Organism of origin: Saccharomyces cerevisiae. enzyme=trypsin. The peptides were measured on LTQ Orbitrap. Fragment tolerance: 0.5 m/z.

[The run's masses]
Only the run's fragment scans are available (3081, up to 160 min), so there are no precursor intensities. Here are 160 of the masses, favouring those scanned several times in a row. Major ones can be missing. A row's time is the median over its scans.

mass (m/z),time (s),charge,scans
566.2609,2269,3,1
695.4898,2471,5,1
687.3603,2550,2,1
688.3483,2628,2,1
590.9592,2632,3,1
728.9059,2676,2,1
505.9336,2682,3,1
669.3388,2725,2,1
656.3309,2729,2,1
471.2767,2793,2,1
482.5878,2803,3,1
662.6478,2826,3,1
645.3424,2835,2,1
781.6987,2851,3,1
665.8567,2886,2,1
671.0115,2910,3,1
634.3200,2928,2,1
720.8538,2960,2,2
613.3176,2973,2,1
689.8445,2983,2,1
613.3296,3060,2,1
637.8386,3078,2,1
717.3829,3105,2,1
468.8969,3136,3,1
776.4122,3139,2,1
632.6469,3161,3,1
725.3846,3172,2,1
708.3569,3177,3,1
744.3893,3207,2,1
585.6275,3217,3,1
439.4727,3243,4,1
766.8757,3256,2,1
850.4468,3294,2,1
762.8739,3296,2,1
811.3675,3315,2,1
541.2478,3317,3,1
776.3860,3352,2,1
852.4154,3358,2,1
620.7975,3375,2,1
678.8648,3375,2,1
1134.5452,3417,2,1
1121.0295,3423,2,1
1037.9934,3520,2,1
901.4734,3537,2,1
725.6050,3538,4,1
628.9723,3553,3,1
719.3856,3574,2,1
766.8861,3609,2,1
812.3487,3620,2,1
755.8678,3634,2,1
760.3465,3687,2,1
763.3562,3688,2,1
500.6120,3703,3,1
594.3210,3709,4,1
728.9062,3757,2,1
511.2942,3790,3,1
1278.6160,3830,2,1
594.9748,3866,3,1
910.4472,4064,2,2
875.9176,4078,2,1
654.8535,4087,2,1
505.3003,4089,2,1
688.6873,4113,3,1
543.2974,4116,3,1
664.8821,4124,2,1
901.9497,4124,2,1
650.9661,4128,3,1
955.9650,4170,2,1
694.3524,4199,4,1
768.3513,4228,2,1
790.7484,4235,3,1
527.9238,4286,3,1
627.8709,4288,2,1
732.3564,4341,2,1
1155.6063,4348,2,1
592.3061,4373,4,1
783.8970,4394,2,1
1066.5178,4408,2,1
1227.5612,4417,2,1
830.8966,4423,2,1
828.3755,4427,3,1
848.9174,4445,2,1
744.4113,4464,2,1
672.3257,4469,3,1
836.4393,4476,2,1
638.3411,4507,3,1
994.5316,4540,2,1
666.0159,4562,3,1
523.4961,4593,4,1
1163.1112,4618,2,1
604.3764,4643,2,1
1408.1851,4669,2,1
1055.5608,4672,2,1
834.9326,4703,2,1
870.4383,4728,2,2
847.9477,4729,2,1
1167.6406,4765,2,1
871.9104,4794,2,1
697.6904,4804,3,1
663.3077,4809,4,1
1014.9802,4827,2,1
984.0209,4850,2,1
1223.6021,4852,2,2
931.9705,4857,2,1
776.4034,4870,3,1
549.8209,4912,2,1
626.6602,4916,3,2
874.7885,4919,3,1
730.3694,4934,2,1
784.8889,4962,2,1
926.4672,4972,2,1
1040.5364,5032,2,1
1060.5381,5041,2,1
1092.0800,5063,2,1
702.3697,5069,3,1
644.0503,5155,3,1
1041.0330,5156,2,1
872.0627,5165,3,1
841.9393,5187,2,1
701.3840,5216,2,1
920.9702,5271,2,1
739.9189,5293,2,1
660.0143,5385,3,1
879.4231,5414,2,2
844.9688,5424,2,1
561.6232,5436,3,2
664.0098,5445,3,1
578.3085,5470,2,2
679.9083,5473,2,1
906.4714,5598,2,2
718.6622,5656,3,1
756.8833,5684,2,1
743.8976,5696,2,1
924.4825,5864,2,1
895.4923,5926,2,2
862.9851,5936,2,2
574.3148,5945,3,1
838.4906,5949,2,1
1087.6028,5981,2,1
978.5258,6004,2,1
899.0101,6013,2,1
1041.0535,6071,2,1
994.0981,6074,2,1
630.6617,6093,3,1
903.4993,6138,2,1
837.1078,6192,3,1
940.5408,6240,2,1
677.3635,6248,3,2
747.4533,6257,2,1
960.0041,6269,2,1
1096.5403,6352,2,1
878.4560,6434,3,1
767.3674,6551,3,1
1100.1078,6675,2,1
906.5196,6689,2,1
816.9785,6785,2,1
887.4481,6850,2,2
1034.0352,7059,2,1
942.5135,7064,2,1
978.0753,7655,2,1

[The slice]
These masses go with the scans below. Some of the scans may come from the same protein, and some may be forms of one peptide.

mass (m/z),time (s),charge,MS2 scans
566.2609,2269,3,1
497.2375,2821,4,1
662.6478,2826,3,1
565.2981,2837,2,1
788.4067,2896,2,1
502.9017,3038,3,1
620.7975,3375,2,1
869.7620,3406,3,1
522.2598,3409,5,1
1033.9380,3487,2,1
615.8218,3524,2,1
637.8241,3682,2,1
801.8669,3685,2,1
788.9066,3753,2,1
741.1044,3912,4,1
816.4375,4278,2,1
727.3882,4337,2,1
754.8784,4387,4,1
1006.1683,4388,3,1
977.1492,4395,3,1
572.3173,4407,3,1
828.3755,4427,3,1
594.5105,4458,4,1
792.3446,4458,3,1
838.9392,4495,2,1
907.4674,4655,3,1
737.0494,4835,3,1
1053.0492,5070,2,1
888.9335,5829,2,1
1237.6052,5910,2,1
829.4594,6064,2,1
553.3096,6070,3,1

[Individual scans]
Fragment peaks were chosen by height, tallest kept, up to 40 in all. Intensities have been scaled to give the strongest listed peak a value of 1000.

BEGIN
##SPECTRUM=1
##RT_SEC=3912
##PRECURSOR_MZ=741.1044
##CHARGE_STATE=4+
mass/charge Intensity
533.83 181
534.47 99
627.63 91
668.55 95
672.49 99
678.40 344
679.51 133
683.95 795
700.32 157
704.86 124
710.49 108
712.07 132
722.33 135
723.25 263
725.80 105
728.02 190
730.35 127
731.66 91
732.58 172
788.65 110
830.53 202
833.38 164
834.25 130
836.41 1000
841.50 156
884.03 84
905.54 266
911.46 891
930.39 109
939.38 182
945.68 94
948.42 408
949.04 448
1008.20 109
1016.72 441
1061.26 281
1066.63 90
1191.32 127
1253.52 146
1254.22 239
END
ID: TEPKPEFTPETEHNEEPQMELLAHK (confidence 0.90)
Source protein: Myosin tail region-interacting protein MTI1 (BBC1, P47068)
Peak labels: y6 710.49, y7 841.50, y9 1066.63, y9^2 533.83, y13^2 788.65, y17^2 1016.72, y17^3 678.40, y21^2 1253.52, y21^3 836.41, y23^3 911.46, b8 930.39, b15^2 884.03, b16^2 948.42, b18^2 1061.26, b20^2 1191.32, b24^3 or b16-H2O^2 939.38

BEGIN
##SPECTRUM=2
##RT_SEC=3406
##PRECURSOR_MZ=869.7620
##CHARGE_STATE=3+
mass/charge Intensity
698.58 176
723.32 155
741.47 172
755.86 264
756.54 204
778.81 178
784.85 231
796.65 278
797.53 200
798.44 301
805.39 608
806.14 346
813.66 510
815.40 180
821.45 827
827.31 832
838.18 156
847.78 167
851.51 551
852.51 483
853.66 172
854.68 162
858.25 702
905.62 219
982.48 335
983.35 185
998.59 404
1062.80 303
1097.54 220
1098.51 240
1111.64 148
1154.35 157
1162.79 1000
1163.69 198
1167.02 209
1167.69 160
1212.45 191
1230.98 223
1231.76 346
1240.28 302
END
ID: KEQEELLKPYHDDLANAEAEHK (confidence 0.99)
Source protein: Eisosome protein 1 (EIS1, Q05050)
Peak labels: y7 798.44, y9 982.48, y10 1097.54, y11 1212.45, y14^2 805.39, y19^2 1111.64, y21^2 1240.28, y21^3 827.31, b8 998.59, b12^2 755.86, b13^2 813.66, b15^2 905.62, b18^2 1062.80, b19^2 1098.51, b20^2 1162.79, b11^2 or y18^3 698.58, b21^2 or y21-H2O^2 1230.98, y9 iso1 983.35

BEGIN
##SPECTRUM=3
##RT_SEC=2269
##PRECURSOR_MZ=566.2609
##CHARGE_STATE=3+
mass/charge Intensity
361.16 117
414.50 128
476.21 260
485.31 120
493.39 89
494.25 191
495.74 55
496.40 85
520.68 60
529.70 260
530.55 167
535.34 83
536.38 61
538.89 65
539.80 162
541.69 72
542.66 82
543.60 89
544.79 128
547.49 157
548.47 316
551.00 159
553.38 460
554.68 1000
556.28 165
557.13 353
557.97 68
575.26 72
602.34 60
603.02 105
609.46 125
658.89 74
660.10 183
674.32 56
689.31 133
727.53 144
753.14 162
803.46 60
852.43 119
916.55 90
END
ID: QDHVVHEYNVDADR (confidence 0.99)
Source protein: Probable phosphatase PSR2 (PSR2, Q07949)
Peak labels: y3 361.16, y4 476.21, y5 575.26, y6 689.31, y7 852.43, y10^2 609.46, y11^2 658.89, y12^2 727.53, b8-H2O^2 495.74, b10-H2O^2 602.34

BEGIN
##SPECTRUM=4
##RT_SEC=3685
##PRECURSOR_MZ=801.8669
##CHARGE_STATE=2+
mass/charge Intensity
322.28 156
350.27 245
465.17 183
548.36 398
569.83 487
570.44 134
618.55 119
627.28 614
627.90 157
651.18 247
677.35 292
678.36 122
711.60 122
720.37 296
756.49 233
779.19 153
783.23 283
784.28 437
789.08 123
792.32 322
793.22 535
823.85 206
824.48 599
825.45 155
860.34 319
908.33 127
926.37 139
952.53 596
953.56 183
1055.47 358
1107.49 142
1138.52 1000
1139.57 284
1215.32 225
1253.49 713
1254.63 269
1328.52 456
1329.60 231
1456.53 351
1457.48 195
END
ID: YWDGEKFEC[+57.0215]IQK (confidence 0.99)
Source protein: U3 small nucleolar RNA-associated protein 12 (DIP2, Q12220)
Peak labels: y4 548.36, y5 677.35, y6 824.48, y7 952.53, y9 1138.52, y9^2 569.83, y10 1253.49, y10^2 627.28, y11^2 720.37, b2 350.27, b3 465.17, b5 651.18, b6 779.19, b7 926.37, b8 1055.47, b9 1215.32, b10 1328.52, b11 1456.53, y10-H2O^2 618.55, y11-H2O^2 711.60, b7-H2O 908.33, a2 322.28, prec-H2O^2 793.22, y5 iso1 678.36, y6 iso1 825.45, y7 iso1 953.56, y9 iso1 1139.57, y10 iso1 1254.63, b10 iso1 1329.60, b11 iso1 1457.48

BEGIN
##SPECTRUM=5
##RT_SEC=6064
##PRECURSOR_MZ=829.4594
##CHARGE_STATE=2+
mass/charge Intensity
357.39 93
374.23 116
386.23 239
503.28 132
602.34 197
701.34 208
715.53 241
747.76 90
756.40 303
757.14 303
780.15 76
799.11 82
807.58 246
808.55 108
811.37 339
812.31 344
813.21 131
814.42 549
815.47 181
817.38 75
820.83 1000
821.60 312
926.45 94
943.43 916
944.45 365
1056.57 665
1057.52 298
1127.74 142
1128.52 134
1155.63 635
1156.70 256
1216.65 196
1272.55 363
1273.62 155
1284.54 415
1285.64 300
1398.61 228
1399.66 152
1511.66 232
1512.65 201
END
ID: RNDTTLLEIVENLK (confidence 0.99)
Source protein: NAD-specific glutamate dehydrogenase (GDH2, P33327)
Peak labels: y3 374.23, y4 503.28, y5 602.34, y6 715.53, y11 1272.55, b3 386.23, b6 701.34, b7 814.42, b8 943.43, b9 1056.57, b10 1155.63, b11 1284.54, b12 1398.61, b13 1511.66, b13^2 756.40, b8-NH3 926.45, prec-H2O^2 820.83, b7 iso1 815.47, b8 iso1 944.45, b9 iso1 1057.52, b10 iso1 1156.70, y11 iso1 1273.62, b11 iso1 1285.64, b12 iso1 1399.66, b13 iso1 1512.65

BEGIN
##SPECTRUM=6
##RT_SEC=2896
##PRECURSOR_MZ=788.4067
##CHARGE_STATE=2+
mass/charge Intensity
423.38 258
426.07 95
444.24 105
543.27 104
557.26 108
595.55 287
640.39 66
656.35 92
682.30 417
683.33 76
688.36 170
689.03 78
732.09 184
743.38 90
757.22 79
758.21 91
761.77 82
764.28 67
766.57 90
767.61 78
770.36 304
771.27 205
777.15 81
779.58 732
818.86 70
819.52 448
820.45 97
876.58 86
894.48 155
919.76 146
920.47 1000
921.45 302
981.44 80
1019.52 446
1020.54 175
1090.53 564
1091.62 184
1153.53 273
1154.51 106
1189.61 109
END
ID: ISGEVAVTHSGDLER[+6.0201] (confidence 0.99)
Source protein: Regulator of Ty1 transposition protein 107 (RTT107, P38850)
Peak labels: y3 423.38, y6 682.30, y7 819.52, y8 920.47, y9 1019.52, y10 1090.53, y11 1189.61, y11^2 595.55, y13^2 688.36, y14^2 732.09, b6 557.26, b7 656.35, b8 757.22, b9 894.48, b10 981.44, b12 1153.53, prec-H2O^2 779.58, y6 iso1 683.33, y7 iso1 820.45, y8 iso1 921.45, y10 iso1 1091.62, b12 iso1 1154.51

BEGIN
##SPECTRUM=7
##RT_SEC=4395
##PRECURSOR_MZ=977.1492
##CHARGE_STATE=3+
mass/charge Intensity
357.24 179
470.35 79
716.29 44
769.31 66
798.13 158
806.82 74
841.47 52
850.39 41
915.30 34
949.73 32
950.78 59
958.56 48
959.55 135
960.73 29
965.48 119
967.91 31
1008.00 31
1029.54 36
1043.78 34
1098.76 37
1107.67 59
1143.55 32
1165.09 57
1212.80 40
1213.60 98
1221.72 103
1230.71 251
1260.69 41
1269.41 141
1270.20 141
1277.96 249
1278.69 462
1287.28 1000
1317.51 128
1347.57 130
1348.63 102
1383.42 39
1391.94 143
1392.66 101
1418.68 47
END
ID: KNVQTQVESNNADALSSNNAQDMLPIK (confidence 0.99)
Source protein: SWI5-dependent HO expression protein 3 (SHE3, P38272)
Peak labels: y3 357.24, y8 915.30, y9 1029.54, y10 1143.55, y12 1317.51, y18^2 958.56, b15^2 806.82, b16^2 850.39, b19^2 1008.00, b20^2 1043.78, b22^2 1165.09, b24^2 1287.28, y11-NH3 1213.60, b15-H2O^2 798.13, b16-H2O^2 841.47, b21-H2O^2 1098.76, b24-H2O^2 1277.96, b23-H2O^2 or y23-H2O^2 1221.72, b26^2 or y26-H2O^2 1391.94

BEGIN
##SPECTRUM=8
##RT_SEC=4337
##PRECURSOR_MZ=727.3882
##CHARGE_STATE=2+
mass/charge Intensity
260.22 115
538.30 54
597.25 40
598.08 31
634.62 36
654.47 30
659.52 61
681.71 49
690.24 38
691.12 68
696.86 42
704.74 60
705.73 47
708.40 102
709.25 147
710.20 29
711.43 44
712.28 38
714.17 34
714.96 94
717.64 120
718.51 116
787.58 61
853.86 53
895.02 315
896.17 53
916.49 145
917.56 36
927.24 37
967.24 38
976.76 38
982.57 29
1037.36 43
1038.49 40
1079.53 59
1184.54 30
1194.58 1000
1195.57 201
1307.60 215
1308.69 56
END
ID: LRELFQEYDIK (confidence 0.99)
Source protein: Carbamoyl phosphate synthase arginine-specific large chain (CPA2, P03965)
Peak labels: y2 260.22, y4 538.30, y9 1184.54, b5 659.52, b6 787.58, b7 916.49, b8 1079.53, b9 1194.58, b10 1307.60, b7 iso1 917.56, b9 iso1 1195.57, b10 iso1 1308.69

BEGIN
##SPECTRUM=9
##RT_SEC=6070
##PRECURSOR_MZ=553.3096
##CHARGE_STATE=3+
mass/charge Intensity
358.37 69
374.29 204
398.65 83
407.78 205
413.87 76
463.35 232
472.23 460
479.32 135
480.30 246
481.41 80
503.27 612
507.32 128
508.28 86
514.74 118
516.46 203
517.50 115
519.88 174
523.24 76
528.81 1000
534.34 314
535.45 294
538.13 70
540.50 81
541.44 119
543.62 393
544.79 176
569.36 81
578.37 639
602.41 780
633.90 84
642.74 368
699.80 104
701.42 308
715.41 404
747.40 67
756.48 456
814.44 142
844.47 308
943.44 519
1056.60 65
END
The same neutral mass as scan 5, at another charge and at about the same time. Shared peaks include scan 5's b7, b8, b9, b13^2, y3, y4, y5 and y6.
ID: RNDTTLLEIVENLK (confidence 0.99)
Source protein: NAD-specific glutamate dehydrogenase (GDH2, P33327)
Peak labels: y3 374.29, y4 503.27, y5 602.41, y6 715.41, y7 844.47, y8^2 479.32, b6 701.42, b7 814.44, b7^2 407.78, b8 943.44, b8^2 472.23, b9 1056.60, b9^2 528.81, b10^2 578.37, b11^2 642.74, b12^2 699.80, b13^2 756.48, y7-H2O^2 413.87, b7-H2O^2 398.65, b8-H2O^2 463.35, b9-H2O^2 519.88, b10-H2O^2 569.36, b11-H2O^2 633.90, b13-H2O^2 747.40

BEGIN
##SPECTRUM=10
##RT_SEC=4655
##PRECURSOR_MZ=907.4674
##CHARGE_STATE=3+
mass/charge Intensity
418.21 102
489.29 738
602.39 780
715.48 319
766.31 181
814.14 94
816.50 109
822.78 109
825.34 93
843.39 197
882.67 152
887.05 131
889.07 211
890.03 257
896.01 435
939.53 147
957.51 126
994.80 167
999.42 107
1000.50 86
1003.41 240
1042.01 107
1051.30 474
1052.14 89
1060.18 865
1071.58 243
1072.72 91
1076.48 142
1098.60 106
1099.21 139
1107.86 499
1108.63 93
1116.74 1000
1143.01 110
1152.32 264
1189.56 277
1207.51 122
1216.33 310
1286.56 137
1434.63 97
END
ID: VYSIDKELQLSSASQNNGAIIAQDR (confidence 0.99)
Source protein: Endoplasmic reticulum transmembrane protein 3 (YET3, Q07451)
Peak labels: y3 418.21, y4 489.29, y5 602.39, y6 715.48, y8 843.39, y9 957.51, y10 1071.58, y12 1286.56, y15^2 766.31, y16^2 822.78, y17^2 887.05, b9 1076.48, b10 1189.56, b13 1434.63, b16^2 882.67, b19^2 1003.41, b20^2 1060.18, b21^2 1116.74, b22^2 1152.32, b23^2 1216.33, b15-H2O^2 816.50, b20-H2O^2 1051.30, b21-H2O^2 1107.86, b22-H2O^2 1143.01, y16-H2O^2 or y23-H2O^3 814.14, b15^2 or y8-H2O 825.34, b17^2 or y9-H2O 939.53, y10 iso1 1072.72

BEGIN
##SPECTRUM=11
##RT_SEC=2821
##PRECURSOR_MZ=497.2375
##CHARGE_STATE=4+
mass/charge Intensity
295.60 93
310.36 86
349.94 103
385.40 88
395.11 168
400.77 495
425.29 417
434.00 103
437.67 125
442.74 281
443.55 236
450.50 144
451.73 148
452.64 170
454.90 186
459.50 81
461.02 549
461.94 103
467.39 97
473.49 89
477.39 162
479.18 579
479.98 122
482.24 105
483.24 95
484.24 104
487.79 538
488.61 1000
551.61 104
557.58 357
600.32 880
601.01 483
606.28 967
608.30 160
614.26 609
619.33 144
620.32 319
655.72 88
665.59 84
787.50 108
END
ID: GIKEETEWEHKPEMDK (confidence 0.99)
Source protein: Ribosome production factor 1 (RPF1, P38805)
Peak labels: y5 619.33, y5^2 310.36, y9^2 600.32, y9^3 400.77, y14^3 606.28, b7 787.50, b10^2 620.32, b15^3 614.26

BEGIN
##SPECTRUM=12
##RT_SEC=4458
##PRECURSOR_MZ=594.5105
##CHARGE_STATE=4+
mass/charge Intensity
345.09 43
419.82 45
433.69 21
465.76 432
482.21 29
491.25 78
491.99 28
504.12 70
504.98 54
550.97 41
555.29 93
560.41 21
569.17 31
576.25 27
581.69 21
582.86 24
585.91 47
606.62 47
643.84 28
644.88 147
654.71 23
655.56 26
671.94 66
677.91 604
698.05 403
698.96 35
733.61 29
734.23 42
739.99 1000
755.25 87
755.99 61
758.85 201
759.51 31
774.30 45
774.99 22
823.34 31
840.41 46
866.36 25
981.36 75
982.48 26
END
ID: TGWVDHGIDPC[+57.0215]ESISDHMYR (confidence 0.99)
Source protein: 5'-deoxynucleotidase YGK1 (YGK1, P53144)
Peak labels: y11^2 698.05, y11^3 465.76, y12^2 755.25, y14^2 840.41, y16^3 644.88, y17^3 677.91, y18^3 739.99, y19^3 758.85, b3 345.09, b8 866.36, b9 981.36, b9 iso1 982.48

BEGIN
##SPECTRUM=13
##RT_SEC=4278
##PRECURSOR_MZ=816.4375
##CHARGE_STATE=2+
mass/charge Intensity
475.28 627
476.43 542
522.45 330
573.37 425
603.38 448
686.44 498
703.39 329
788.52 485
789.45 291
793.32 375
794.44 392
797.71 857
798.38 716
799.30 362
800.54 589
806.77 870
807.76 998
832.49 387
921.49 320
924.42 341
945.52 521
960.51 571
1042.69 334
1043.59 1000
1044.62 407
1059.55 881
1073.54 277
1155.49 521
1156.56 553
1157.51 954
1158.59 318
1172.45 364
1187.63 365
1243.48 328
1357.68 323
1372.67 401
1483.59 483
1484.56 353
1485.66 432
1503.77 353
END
ID: KMEALNIELDTVQK (confidence 0.99)
Source protein: Golgin IMH1 (IMH1, Q06704)
Peak labels: y4 475.28, y6 703.39, y7 832.49, y8 945.52, y9 1059.55, y10 1172.45, y11 1243.48, y12 1372.67, y13 1503.77, b5 573.37, b7 800.54, b9 1042.69, b10 1157.51, b12 1357.68, b13 1485.66, prec-H2O^2 807.76, b10 iso1 1158.59

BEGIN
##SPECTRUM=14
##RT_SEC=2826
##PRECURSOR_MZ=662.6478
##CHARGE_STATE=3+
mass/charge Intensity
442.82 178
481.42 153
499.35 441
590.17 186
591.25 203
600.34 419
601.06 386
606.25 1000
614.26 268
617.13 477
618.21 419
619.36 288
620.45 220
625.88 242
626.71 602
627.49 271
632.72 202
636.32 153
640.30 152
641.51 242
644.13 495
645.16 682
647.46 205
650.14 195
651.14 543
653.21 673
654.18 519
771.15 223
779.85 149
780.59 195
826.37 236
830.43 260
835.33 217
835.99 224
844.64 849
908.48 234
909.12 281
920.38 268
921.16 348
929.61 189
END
ID: GIKEETEWEHKPEMDK (confidence 0.99)
Source protein: Ribosome production factor 1 (RPF1, P38805)
Peak labels: y7^2 442.82, y9^2 600.34, y12^2 779.85, y13^2 844.64, y14^2 908.48, y14^3 606.25, b15^2 920.38, b6-H2O 640.30

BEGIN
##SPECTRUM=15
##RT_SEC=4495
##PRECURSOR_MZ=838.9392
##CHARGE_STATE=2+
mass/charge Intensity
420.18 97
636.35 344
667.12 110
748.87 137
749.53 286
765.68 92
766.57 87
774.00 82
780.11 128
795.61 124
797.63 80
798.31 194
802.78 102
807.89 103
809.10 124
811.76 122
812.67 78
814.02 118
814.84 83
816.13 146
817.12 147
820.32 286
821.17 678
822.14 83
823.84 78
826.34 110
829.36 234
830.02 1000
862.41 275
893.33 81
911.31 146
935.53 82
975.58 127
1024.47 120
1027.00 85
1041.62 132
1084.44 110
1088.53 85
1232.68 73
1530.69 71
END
ID: QTNTGSLLILSESGEK (confidence 0.99)
Source protein: Putative alanyl-tRNA editing protein alaX (YNL040W, P53960)
Peak labels: y4 420.18, y6 636.35, y7 749.53, y8 862.41, y9 975.58, y10 1088.53, y12 1232.68, b10 1041.62, b8-NH3 798.31, b10-NH3 1024.47, prec-H2O^2 830.02

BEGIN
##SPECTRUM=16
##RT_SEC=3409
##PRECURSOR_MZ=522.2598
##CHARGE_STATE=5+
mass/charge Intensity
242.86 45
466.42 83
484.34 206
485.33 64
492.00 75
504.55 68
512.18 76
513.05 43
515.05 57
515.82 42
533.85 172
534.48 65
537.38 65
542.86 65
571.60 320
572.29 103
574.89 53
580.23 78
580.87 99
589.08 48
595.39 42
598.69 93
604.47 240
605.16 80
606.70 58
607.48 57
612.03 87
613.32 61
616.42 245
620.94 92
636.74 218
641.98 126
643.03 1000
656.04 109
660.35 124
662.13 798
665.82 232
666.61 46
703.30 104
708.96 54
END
ID: KEQEELLKPYHDDLANAEAEHK (confidence 0.90)
Source protein: Eisosome protein 1 (EIS1, Q05050)
Peak labels: y4 484.34, y5 613.32, y11^2 606.70, b17^3 665.82, y4 iso1 485.33

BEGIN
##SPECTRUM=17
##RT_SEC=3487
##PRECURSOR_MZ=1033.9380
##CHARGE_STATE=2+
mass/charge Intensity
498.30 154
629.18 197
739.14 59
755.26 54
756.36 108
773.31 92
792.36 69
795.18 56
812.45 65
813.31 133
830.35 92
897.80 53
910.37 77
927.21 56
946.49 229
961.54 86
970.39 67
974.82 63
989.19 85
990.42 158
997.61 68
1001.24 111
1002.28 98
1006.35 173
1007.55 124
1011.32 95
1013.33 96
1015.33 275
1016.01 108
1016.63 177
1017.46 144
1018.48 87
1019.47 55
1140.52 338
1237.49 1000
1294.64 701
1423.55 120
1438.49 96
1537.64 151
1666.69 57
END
ID: NSAQENEGPPPPGYMC[+57.0215]YR (confidence 0.99)
Source protein: Protein MPE1 (MPE1, P35728)
Peak labels: y3 498.30, y4 629.18, y5 792.36, y7 946.49, y9 1140.52, y10 1237.49, y11 1294.64, y12 1423.55, y13 1537.64, y14 1666.69, y15^2 897.80, b7 773.31, b8 830.35, b9 927.21, b14 1438.49, b7-H2O 755.26, b7-NH3 756.36, b8-H2O 812.45, b8-NH3 813.31, b9-NH3 910.37, b10-H2O 1006.35, b10-H2O iso1 1007.55

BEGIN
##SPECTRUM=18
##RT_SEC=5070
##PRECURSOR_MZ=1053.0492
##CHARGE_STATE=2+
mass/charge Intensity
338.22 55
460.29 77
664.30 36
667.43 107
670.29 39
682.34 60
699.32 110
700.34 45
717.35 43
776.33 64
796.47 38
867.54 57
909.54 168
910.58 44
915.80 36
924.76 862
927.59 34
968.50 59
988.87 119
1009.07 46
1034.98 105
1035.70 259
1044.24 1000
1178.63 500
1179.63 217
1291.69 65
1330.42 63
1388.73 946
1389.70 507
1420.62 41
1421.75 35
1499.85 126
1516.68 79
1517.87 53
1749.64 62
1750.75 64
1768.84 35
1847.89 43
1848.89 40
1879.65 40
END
ID: EKPSFQPLPLTAESLEYR (confidence 0.99)
Source protein: Protein SSD1 (SSD1, P24276)
Peak labels: y5 667.43, y7 867.54, y8 968.50, y10 1178.63, y12 1388.73, y13 1516.68, y16 1847.89, y16^2 924.76, y17^2 988.87, b6 717.35, b8 927.59, y13-NH3 1499.85, b6-H2O 699.32, b8-H2O 909.54, b13-H2O 1420.62, prec-H2O^2 1044.24, y10 iso1 1179.63, y12 iso1 1389.70, y13 iso1 1517.87, y16 iso1 1848.89

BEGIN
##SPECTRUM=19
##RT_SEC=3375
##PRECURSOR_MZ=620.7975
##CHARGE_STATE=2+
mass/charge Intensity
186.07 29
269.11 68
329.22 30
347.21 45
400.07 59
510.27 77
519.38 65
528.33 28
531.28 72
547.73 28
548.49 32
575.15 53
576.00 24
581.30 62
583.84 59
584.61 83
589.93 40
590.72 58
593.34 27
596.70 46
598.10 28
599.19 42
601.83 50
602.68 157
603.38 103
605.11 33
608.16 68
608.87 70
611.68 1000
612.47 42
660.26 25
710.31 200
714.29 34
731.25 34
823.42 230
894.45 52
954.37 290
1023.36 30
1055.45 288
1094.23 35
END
ID: NATMIEAYEAK (confidence 0.99)
Source protein: Golgin IMH1 (IMH1, Q06704)
Peak labels: y3 347.21, y4 510.27, y5 581.30, y6 710.31, y7 823.42, y8 954.37, y9 1055.45, y9^2 528.33, b2 186.07, b5 531.28, b6 660.26, b7 731.25, b8 894.45, b9 1023.36, y3-H2O 329.22, b3-H2O 269.11, b7-NH3 714.29, prec-H2O^2 611.68

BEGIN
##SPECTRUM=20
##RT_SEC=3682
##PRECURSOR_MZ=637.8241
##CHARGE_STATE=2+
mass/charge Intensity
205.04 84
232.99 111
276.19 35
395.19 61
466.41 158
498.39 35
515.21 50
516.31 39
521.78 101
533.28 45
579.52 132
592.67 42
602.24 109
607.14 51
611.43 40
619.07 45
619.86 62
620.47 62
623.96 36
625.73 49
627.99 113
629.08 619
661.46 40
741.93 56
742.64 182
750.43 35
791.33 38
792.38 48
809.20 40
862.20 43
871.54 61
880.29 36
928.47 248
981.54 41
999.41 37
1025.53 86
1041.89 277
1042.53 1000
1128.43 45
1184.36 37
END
ID: TMNGEYIALEK[+6.0201] (confidence 0.99)
Source protein: Long-chain-fatty-acid--CoA ligase 1 (FAA1, P30624)
Peak labels: y3 395.19, y4 466.41, y5 579.52, y6 742.64, y7 871.54, y8 928.47, y9 1042.53, y9^2 521.78, b2 232.99, b5 533.28, b7 809.20, b8 880.29, y9-NH3 1025.53, b5-H2O 515.21, b7-H2O 791.33, b7-NH3 792.38, a2 205.04, prec-H2O^2 629.08

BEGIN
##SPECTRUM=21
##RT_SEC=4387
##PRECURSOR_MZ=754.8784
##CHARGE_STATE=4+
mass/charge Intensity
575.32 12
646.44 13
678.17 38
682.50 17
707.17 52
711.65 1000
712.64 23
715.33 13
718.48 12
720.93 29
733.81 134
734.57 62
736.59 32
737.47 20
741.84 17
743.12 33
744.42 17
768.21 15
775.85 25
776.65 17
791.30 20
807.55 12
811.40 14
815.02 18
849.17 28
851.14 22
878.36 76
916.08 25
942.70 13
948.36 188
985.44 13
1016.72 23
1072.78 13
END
ID: SSPISNEAAKPSFSFPGKPVDVQAPTDDK (confidence 0.99)
Source protein: Nucleoporin NUP1 (NUP1, P20676)
Peak labels: y14^2 733.81, y16^2 851.14, y19^2 1016.72, y19^3 678.17, y20^3 720.93, y27^3 948.36, b15^2 775.85

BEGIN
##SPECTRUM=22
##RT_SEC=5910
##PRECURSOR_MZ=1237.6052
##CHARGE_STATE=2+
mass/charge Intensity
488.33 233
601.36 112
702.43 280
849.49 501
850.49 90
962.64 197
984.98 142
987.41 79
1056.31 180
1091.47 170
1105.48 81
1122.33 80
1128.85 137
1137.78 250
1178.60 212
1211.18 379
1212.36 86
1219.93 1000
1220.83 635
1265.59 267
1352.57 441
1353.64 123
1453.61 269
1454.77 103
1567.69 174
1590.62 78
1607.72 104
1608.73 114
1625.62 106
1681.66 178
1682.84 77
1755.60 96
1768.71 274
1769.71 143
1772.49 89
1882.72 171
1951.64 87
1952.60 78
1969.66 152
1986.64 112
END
ID: ISYNNNSNNTSSSEIFTLLVEK (confidence 0.99)
Source protein: Cell division control protein 24 (CDC24, P11433)
Peak labels: y4 488.33, y5 601.36, y6 702.43, y7 849.49, y8 962.64, y9 1091.47, y10 1178.60, y11 1265.59, y12 1352.57, y13 1453.61, y14 1567.69, y15 1681.66, y16 1768.71, y17 1882.72, y19^2 1056.31, y20^2 1137.78, b10 1122.33, b15 1625.62, b16 1772.49, b18 1986.64, b10-NH3 1105.48, b15-H2O 1607.72, b15-NH3 1608.73, b16-NH3 1755.60, b18-NH3 1969.66, y7 iso1 850.49, y12 iso1 1353.64, y13 iso1 1454.77, y15 iso1 1682.84, y16 iso1 1769.71

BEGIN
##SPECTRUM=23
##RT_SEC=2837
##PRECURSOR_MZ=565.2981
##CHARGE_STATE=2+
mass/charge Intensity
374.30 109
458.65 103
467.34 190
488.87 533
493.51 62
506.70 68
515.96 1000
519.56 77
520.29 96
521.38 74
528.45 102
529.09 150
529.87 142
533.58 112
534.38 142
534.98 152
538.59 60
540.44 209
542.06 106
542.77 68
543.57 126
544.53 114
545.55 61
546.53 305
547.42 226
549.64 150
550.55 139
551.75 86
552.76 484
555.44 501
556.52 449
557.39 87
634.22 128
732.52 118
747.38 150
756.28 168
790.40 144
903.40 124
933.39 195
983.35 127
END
ID: VPWEEDVKK (confidence 0.99)
Source protein: COPII coat assembly protein SEC16 (SEC16, P48415)
Peak labels: y3 374.30, y6 747.38, y7 933.39, y7^2 467.34, y8^2 515.96, b6 756.28, b8 983.35, y8-H2O^2 506.70

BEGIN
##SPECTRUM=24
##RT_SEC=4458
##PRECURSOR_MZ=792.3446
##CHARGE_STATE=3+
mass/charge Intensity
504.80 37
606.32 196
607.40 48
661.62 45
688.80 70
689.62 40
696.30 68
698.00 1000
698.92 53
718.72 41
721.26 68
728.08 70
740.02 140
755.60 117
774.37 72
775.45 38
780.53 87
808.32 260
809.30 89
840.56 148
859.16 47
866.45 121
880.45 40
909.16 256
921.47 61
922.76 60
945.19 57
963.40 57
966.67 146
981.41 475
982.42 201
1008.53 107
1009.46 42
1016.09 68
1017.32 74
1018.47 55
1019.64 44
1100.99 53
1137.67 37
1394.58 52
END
Same neutral mass as scan 12, at another charge and at about the same time. The peaks in common include scan 12's b8, b9, y11^2, y12^2, y14^2 and y18^3.
ID: TGWVDHGIDPC[+57.0215]ESISDHMYR (confidence 0.99)
Source protein: 5'-deoxynucleotidase YGK1 (YGK1, P53144)
Peak labels: y4 606.32, y5 721.26, y6 808.32, y7 921.47, y8 1008.53, y8^2 504.80, y11 1394.58, y11^2 698.00, y12^2 755.60, y14^2 840.56, y15^2 909.16, y16^2 966.67, y17^2 1016.09, y18^3 740.02, b6 696.30, b8 866.45, b9 981.41, b19^2 1100.99, y11-H2O^2 688.80, b9-H2O 963.40, y4 iso1 607.40, y6 iso1 809.30, b9 iso1 982.42, y8 iso1 1009.46

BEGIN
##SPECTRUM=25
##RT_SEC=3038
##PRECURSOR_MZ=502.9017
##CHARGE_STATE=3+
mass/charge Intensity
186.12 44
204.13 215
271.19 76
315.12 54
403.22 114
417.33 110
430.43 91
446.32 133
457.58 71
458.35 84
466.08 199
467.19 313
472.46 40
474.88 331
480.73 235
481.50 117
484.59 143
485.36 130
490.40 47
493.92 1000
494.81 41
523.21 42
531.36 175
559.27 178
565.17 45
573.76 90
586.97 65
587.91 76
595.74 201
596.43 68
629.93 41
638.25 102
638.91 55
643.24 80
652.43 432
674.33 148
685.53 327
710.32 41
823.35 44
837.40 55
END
ID: HC[+57.0215]KDEYDILEGK (confidence 0.99)
Source protein: Cu(2+) suppressing and bleomycin sensitive protein 1 (CUB1, Q08977)
Peak labels: y2 204.13, y4 446.32, y5 559.27, y6 674.33, y7 837.40, y11^2 685.53, b6^2 417.33, b7^2 474.88, b8^2 531.36, b9^2 587.91, b10^2 652.43, y2-H2O 186.12, y3-H2O 315.12, y10-H2O^2 596.43, b4-H2O 523.21, b10-H2O^2 643.24

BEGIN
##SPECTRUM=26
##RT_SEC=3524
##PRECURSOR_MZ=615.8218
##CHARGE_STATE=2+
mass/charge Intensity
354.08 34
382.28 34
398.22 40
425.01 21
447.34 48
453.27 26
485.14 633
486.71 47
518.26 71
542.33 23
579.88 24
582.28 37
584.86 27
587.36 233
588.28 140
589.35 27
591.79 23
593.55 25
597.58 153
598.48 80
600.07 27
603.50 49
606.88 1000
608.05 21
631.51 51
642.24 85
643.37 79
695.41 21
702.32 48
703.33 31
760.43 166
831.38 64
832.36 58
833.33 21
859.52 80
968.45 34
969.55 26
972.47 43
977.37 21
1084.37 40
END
ID: EELVEIAYHK (confidence 0.99)
Source protein: DNA-directed RNA polymerase III subunit RPC1 (RPO31, P04051)
Peak labels: y3 447.34, y4 518.26, y5 631.51, y6 760.43, y7 859.52, y8 972.47, b3-H2O 354.08, b4-H2O 453.27, b5-H2O 582.28, b6-H2O 695.41, prec-H2O^2 606.88

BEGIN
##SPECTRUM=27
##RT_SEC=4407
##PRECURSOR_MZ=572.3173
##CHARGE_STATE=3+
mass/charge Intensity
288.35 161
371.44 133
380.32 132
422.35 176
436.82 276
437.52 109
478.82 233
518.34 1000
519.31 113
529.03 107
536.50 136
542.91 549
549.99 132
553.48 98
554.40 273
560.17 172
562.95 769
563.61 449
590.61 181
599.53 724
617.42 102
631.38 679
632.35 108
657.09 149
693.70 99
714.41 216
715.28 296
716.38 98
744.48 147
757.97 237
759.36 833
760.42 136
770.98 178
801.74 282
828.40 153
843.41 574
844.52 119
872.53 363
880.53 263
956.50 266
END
ID: KISESQAVIQLDDLR (confidence 0.99)
Source protein: ATP-dependent RNA helicase DOB1 (MTR4, P47047)
Peak labels: y2 288.35, y4 518.34, y5 631.38, y6 759.36, y6^2 380.32, y7 872.53, y7^2 436.82, b7 744.48, b8 843.41, b8^2 422.35, b9 956.50, b9^2 478.82, b10^2 542.91, b11^2 599.53, b12^2 657.09, b13^2 714.41, b14^2 770.98, b11-H2O^2 590.61, y4 iso1 519.31, y5 iso1 632.35, y6 iso1 760.42, b8 iso1 844.52

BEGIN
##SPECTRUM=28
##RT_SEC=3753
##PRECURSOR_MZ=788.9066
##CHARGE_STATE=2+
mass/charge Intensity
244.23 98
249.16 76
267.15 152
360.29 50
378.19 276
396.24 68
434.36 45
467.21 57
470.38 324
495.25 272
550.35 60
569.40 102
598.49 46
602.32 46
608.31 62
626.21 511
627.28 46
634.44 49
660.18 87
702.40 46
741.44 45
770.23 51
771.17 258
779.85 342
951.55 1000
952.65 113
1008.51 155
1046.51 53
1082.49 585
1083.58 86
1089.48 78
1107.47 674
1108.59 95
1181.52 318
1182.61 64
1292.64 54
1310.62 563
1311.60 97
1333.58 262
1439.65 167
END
ID: HEEVMPLTAVPEPK (confidence 0.99)
Source protein: Ribosome biogenesis protein ERB1 (ERB1, Q04660)
Peak labels: y2 244.23, y4 470.38, y5 569.40, y7 741.44, y9 951.55, y10 1082.49, y11 1181.52, y12 1310.62, y13 1439.65, b2 267.15, b3 396.24, b4 495.25, b5 626.21, b9 1008.51, b10 1107.47, b12 1333.58, y12-H2O 1292.64, b2-H2O 249.16, b3-H2O 378.19, b5-H2O 608.31, b10-H2O 1089.48, a4 467.21, a5 598.49, prec-H2O^2 779.85, b5 iso1 627.28, y9 iso1 952.65, y10 iso1 1083.58, b10 iso1 1108.59, y11 iso1 1182.61, y12 iso1 1311.60

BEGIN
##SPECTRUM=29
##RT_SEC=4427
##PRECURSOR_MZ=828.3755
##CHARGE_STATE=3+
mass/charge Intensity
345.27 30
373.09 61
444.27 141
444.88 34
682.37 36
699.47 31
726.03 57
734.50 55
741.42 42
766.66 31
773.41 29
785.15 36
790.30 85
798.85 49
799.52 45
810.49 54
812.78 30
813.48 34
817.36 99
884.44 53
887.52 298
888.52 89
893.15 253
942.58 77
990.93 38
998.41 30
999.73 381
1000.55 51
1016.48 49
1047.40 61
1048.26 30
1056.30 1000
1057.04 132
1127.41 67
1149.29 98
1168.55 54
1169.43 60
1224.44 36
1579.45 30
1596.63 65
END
ID: WWINVC[+57.0215]EEHNVEPPEEC[+57.0215]KK (confidence 0.99)
Source protein: Autophagy-related protein 27 (ATG27, P46989)
Peak labels: y6 790.30, y7^2 444.27, y8 1016.48, y13^2 812.78, y14^2 893.15, y15^2 942.58, y16^2 999.73, y17^2 1056.30, y18^2 1149.29, b2 373.09, b11^2 734.50, b12 1596.63, b12^2 798.85, b18^2 1169.43, y8-H2O 998.41, b5-NH3 682.37, a2 345.27, y7 or b14-NH3^2 887.52

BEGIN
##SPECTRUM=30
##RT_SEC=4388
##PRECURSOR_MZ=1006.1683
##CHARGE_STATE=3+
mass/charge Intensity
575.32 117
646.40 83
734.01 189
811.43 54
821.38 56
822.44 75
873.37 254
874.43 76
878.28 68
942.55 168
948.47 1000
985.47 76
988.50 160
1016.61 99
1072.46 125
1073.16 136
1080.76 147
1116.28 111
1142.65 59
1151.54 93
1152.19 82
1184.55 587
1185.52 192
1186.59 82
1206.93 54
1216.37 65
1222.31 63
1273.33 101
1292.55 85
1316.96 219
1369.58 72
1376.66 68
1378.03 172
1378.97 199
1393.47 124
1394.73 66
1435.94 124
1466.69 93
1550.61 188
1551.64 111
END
The same neutral mass as scan 21, in a different charge state and at about the same time. Shared peaks include scan 21's y14^2, y19^2 and y27^3.
ID: SSPISNEAAKPSFSFPGKPVDVQAPTDDK (confidence 0.99)
Source protein: Nucleoporin NUP1 (NUP1, P20676)
Peak labels: y5 575.32, y6 646.40, y8 873.37, y9 988.50, y11 1184.55, y14 1466.69, y14^2 734.01, y19^2 1016.61, y20^2 1080.76, y21^2 1116.28, y23^2 1216.37, y23^3 811.43, y24^2 1273.33, y25^2 1316.96, y25^3 878.28, y27^3 948.47, b10 985.47, b15 1550.61, b21^2 1072.46, b27^2 1378.03, b28^2 1435.94, y22-H2O^2 1142.65, b12-H2O or y22^2 1151.54, y8 iso1 874.43, y11 iso1 1185.52, b15 iso1 1551.64

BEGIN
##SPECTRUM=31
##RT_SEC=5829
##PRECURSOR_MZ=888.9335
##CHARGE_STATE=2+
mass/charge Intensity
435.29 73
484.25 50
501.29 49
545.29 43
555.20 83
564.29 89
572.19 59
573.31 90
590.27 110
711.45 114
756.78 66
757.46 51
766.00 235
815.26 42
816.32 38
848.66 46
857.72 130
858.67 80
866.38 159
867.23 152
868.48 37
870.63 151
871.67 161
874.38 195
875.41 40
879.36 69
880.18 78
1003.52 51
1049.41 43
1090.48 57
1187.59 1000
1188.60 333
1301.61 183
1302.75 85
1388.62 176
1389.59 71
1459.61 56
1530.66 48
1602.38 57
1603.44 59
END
ID: FVAASNPSEYFEFIR (confidence 0.99)
Source protein: Inhibitory regulator protein IRA2 (IRA2, P19158)
Peak labels: y3 435.29, y4 564.29, y5 711.45, y6 874.38, y7 1003.52, y8 1090.48, y9 1187.59, y10 1301.61, y11 1388.62, y12 1459.61, y13 1530.66, y13^2 766.00, y14^2 815.26, b6 590.27, b6-H2O 572.19, b6-NH3 573.31, b10-NH3 1049.41, y9 iso1 1188.60, y10 iso1 1302.75, y11 iso1 1389.59

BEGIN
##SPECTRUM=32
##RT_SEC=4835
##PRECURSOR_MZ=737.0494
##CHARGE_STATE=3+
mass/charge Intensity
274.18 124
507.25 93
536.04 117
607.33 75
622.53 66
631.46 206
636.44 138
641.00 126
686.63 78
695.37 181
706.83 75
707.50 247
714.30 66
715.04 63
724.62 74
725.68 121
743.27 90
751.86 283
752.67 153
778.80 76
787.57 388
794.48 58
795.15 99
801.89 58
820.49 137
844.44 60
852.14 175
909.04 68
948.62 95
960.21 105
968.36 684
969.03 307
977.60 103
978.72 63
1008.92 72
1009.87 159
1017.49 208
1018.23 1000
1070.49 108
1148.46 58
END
ID: HVSGPEPNNSEIQIAENLVR[+6.0201] (confidence 0.90)
Source protein: Uncharacterized protein ANR2 (ANR2, P36090)
Peak labels: y4 507.25, y5 636.44, y6 707.50, y7 820.49, y8 948.62, y14^2 801.89, b6 607.33, b11 1148.46, b12^2 631.46, b13^2 695.37, b14^2 751.86, b15^2 787.57, b16^2 852.14, b17^2 909.04, b12-H2O^2 622.53

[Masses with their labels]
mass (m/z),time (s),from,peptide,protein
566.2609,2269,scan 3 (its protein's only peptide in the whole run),QDHVVHEYNVDADR,PSR2 (rests on one peptide)
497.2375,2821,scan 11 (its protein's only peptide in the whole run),GIKEETEWEHKPEMDK,RPF1 (rests on one peptide)
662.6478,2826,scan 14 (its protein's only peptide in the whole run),GIKEETEWEHKPEMDK,RPF1 (rests on one peptide)
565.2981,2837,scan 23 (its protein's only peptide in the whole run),VPWEEDVKK,SEC16 (rests on one peptide)
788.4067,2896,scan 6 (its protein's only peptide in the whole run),ISGEVAVTHSGDLER[+6.0201],RTT107 (rests on one peptide)
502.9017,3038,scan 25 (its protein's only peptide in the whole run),HC[+57.0215]KDEYDILEGK,CUB1 (rests on one peptide)
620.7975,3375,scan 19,NATMIEAYEAK,IMH1
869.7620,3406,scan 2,KEQEELLKPYHDDLANAEAEHK,EIS1
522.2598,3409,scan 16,KEQEELLKPYHDDLANAEAEHK,EIS1
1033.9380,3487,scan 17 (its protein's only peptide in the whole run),NSAQENEGPPPPGYMC[+57.0215]YR,MPE1 (rests on one peptide)
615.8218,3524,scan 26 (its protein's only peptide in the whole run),EELVEIAYHK,RPO31 (rests on one peptide)
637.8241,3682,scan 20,TMNGEYIALEK[+6.0201],FAA1
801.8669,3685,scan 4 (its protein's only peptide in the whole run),YWDGEKFEC[+57.0215]IQK,DIP2 (rests on one peptide)
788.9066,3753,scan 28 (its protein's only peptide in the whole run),HEEVMPLTAVPEPK,ERB1 (rests on one peptide)
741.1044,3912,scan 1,TEPKPEFTPETEHNEEPQMELLAHK,BBC1
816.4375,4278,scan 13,KMEALNIELDTVQK,IMH1
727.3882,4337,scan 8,LRELFQEYDIK,CPA2
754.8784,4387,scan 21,SSPISNEAAKPSFSFPGKPVDVQAPTDDK,NUP1
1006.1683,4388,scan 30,SSPISNEAAKPSFSFPGKPVDVQAPTDDK,NUP1
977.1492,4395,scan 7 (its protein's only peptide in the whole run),KNVQTQVESNNADALSSNNAQDMLPIK,SHE3 (rests on one peptide)
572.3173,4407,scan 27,KISESQAVIQLDDLR,MTR4
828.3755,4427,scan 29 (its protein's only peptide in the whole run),WWINVC[+57.0215]EEHNVEPPEEC[+57.0215]KK,ATG27 (rests on one peptide)
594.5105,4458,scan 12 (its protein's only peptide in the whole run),TGWVDHGIDPC[+57.0215]ESISDHMYR,YGK1 (rests on one peptide)
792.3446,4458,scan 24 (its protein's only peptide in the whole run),TGWVDHGIDPC[+57.0215]ESISDHMYR,YGK1 (rests on one peptide)
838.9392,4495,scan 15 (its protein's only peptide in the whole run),QTNTGSLLILSESGEK,YNL040W (rests on one peptide)
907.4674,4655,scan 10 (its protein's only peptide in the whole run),VYSIDKELQLSSASQNNGAIIAQDR,YET3 (rests on one peptide)
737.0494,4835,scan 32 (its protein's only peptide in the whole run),HVSGPEPNNSEIQIAENLVR[+6.0201],ANR2 (rests on one peptide)
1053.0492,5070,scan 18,EKPSFQPLPLTAESLEYR,SSD1
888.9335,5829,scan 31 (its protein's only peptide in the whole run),FVAASNPSEYFEFIR,IRA2 (rests on one peptide)
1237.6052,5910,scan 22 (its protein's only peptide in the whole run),ISYNNNSNNTSSSEIFTLLVEK,CDC24 (rests on one peptide)
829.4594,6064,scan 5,RNDTTLLEIVENLK,GDH2
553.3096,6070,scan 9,RNDTTLLEIVENLK,GDH2

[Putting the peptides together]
- Scans 13 and 19: 2 peptides of Golgin IMH1 (IMH1, Q06704). These scans cover residues 159-172 and 438-448 of its 911 residues.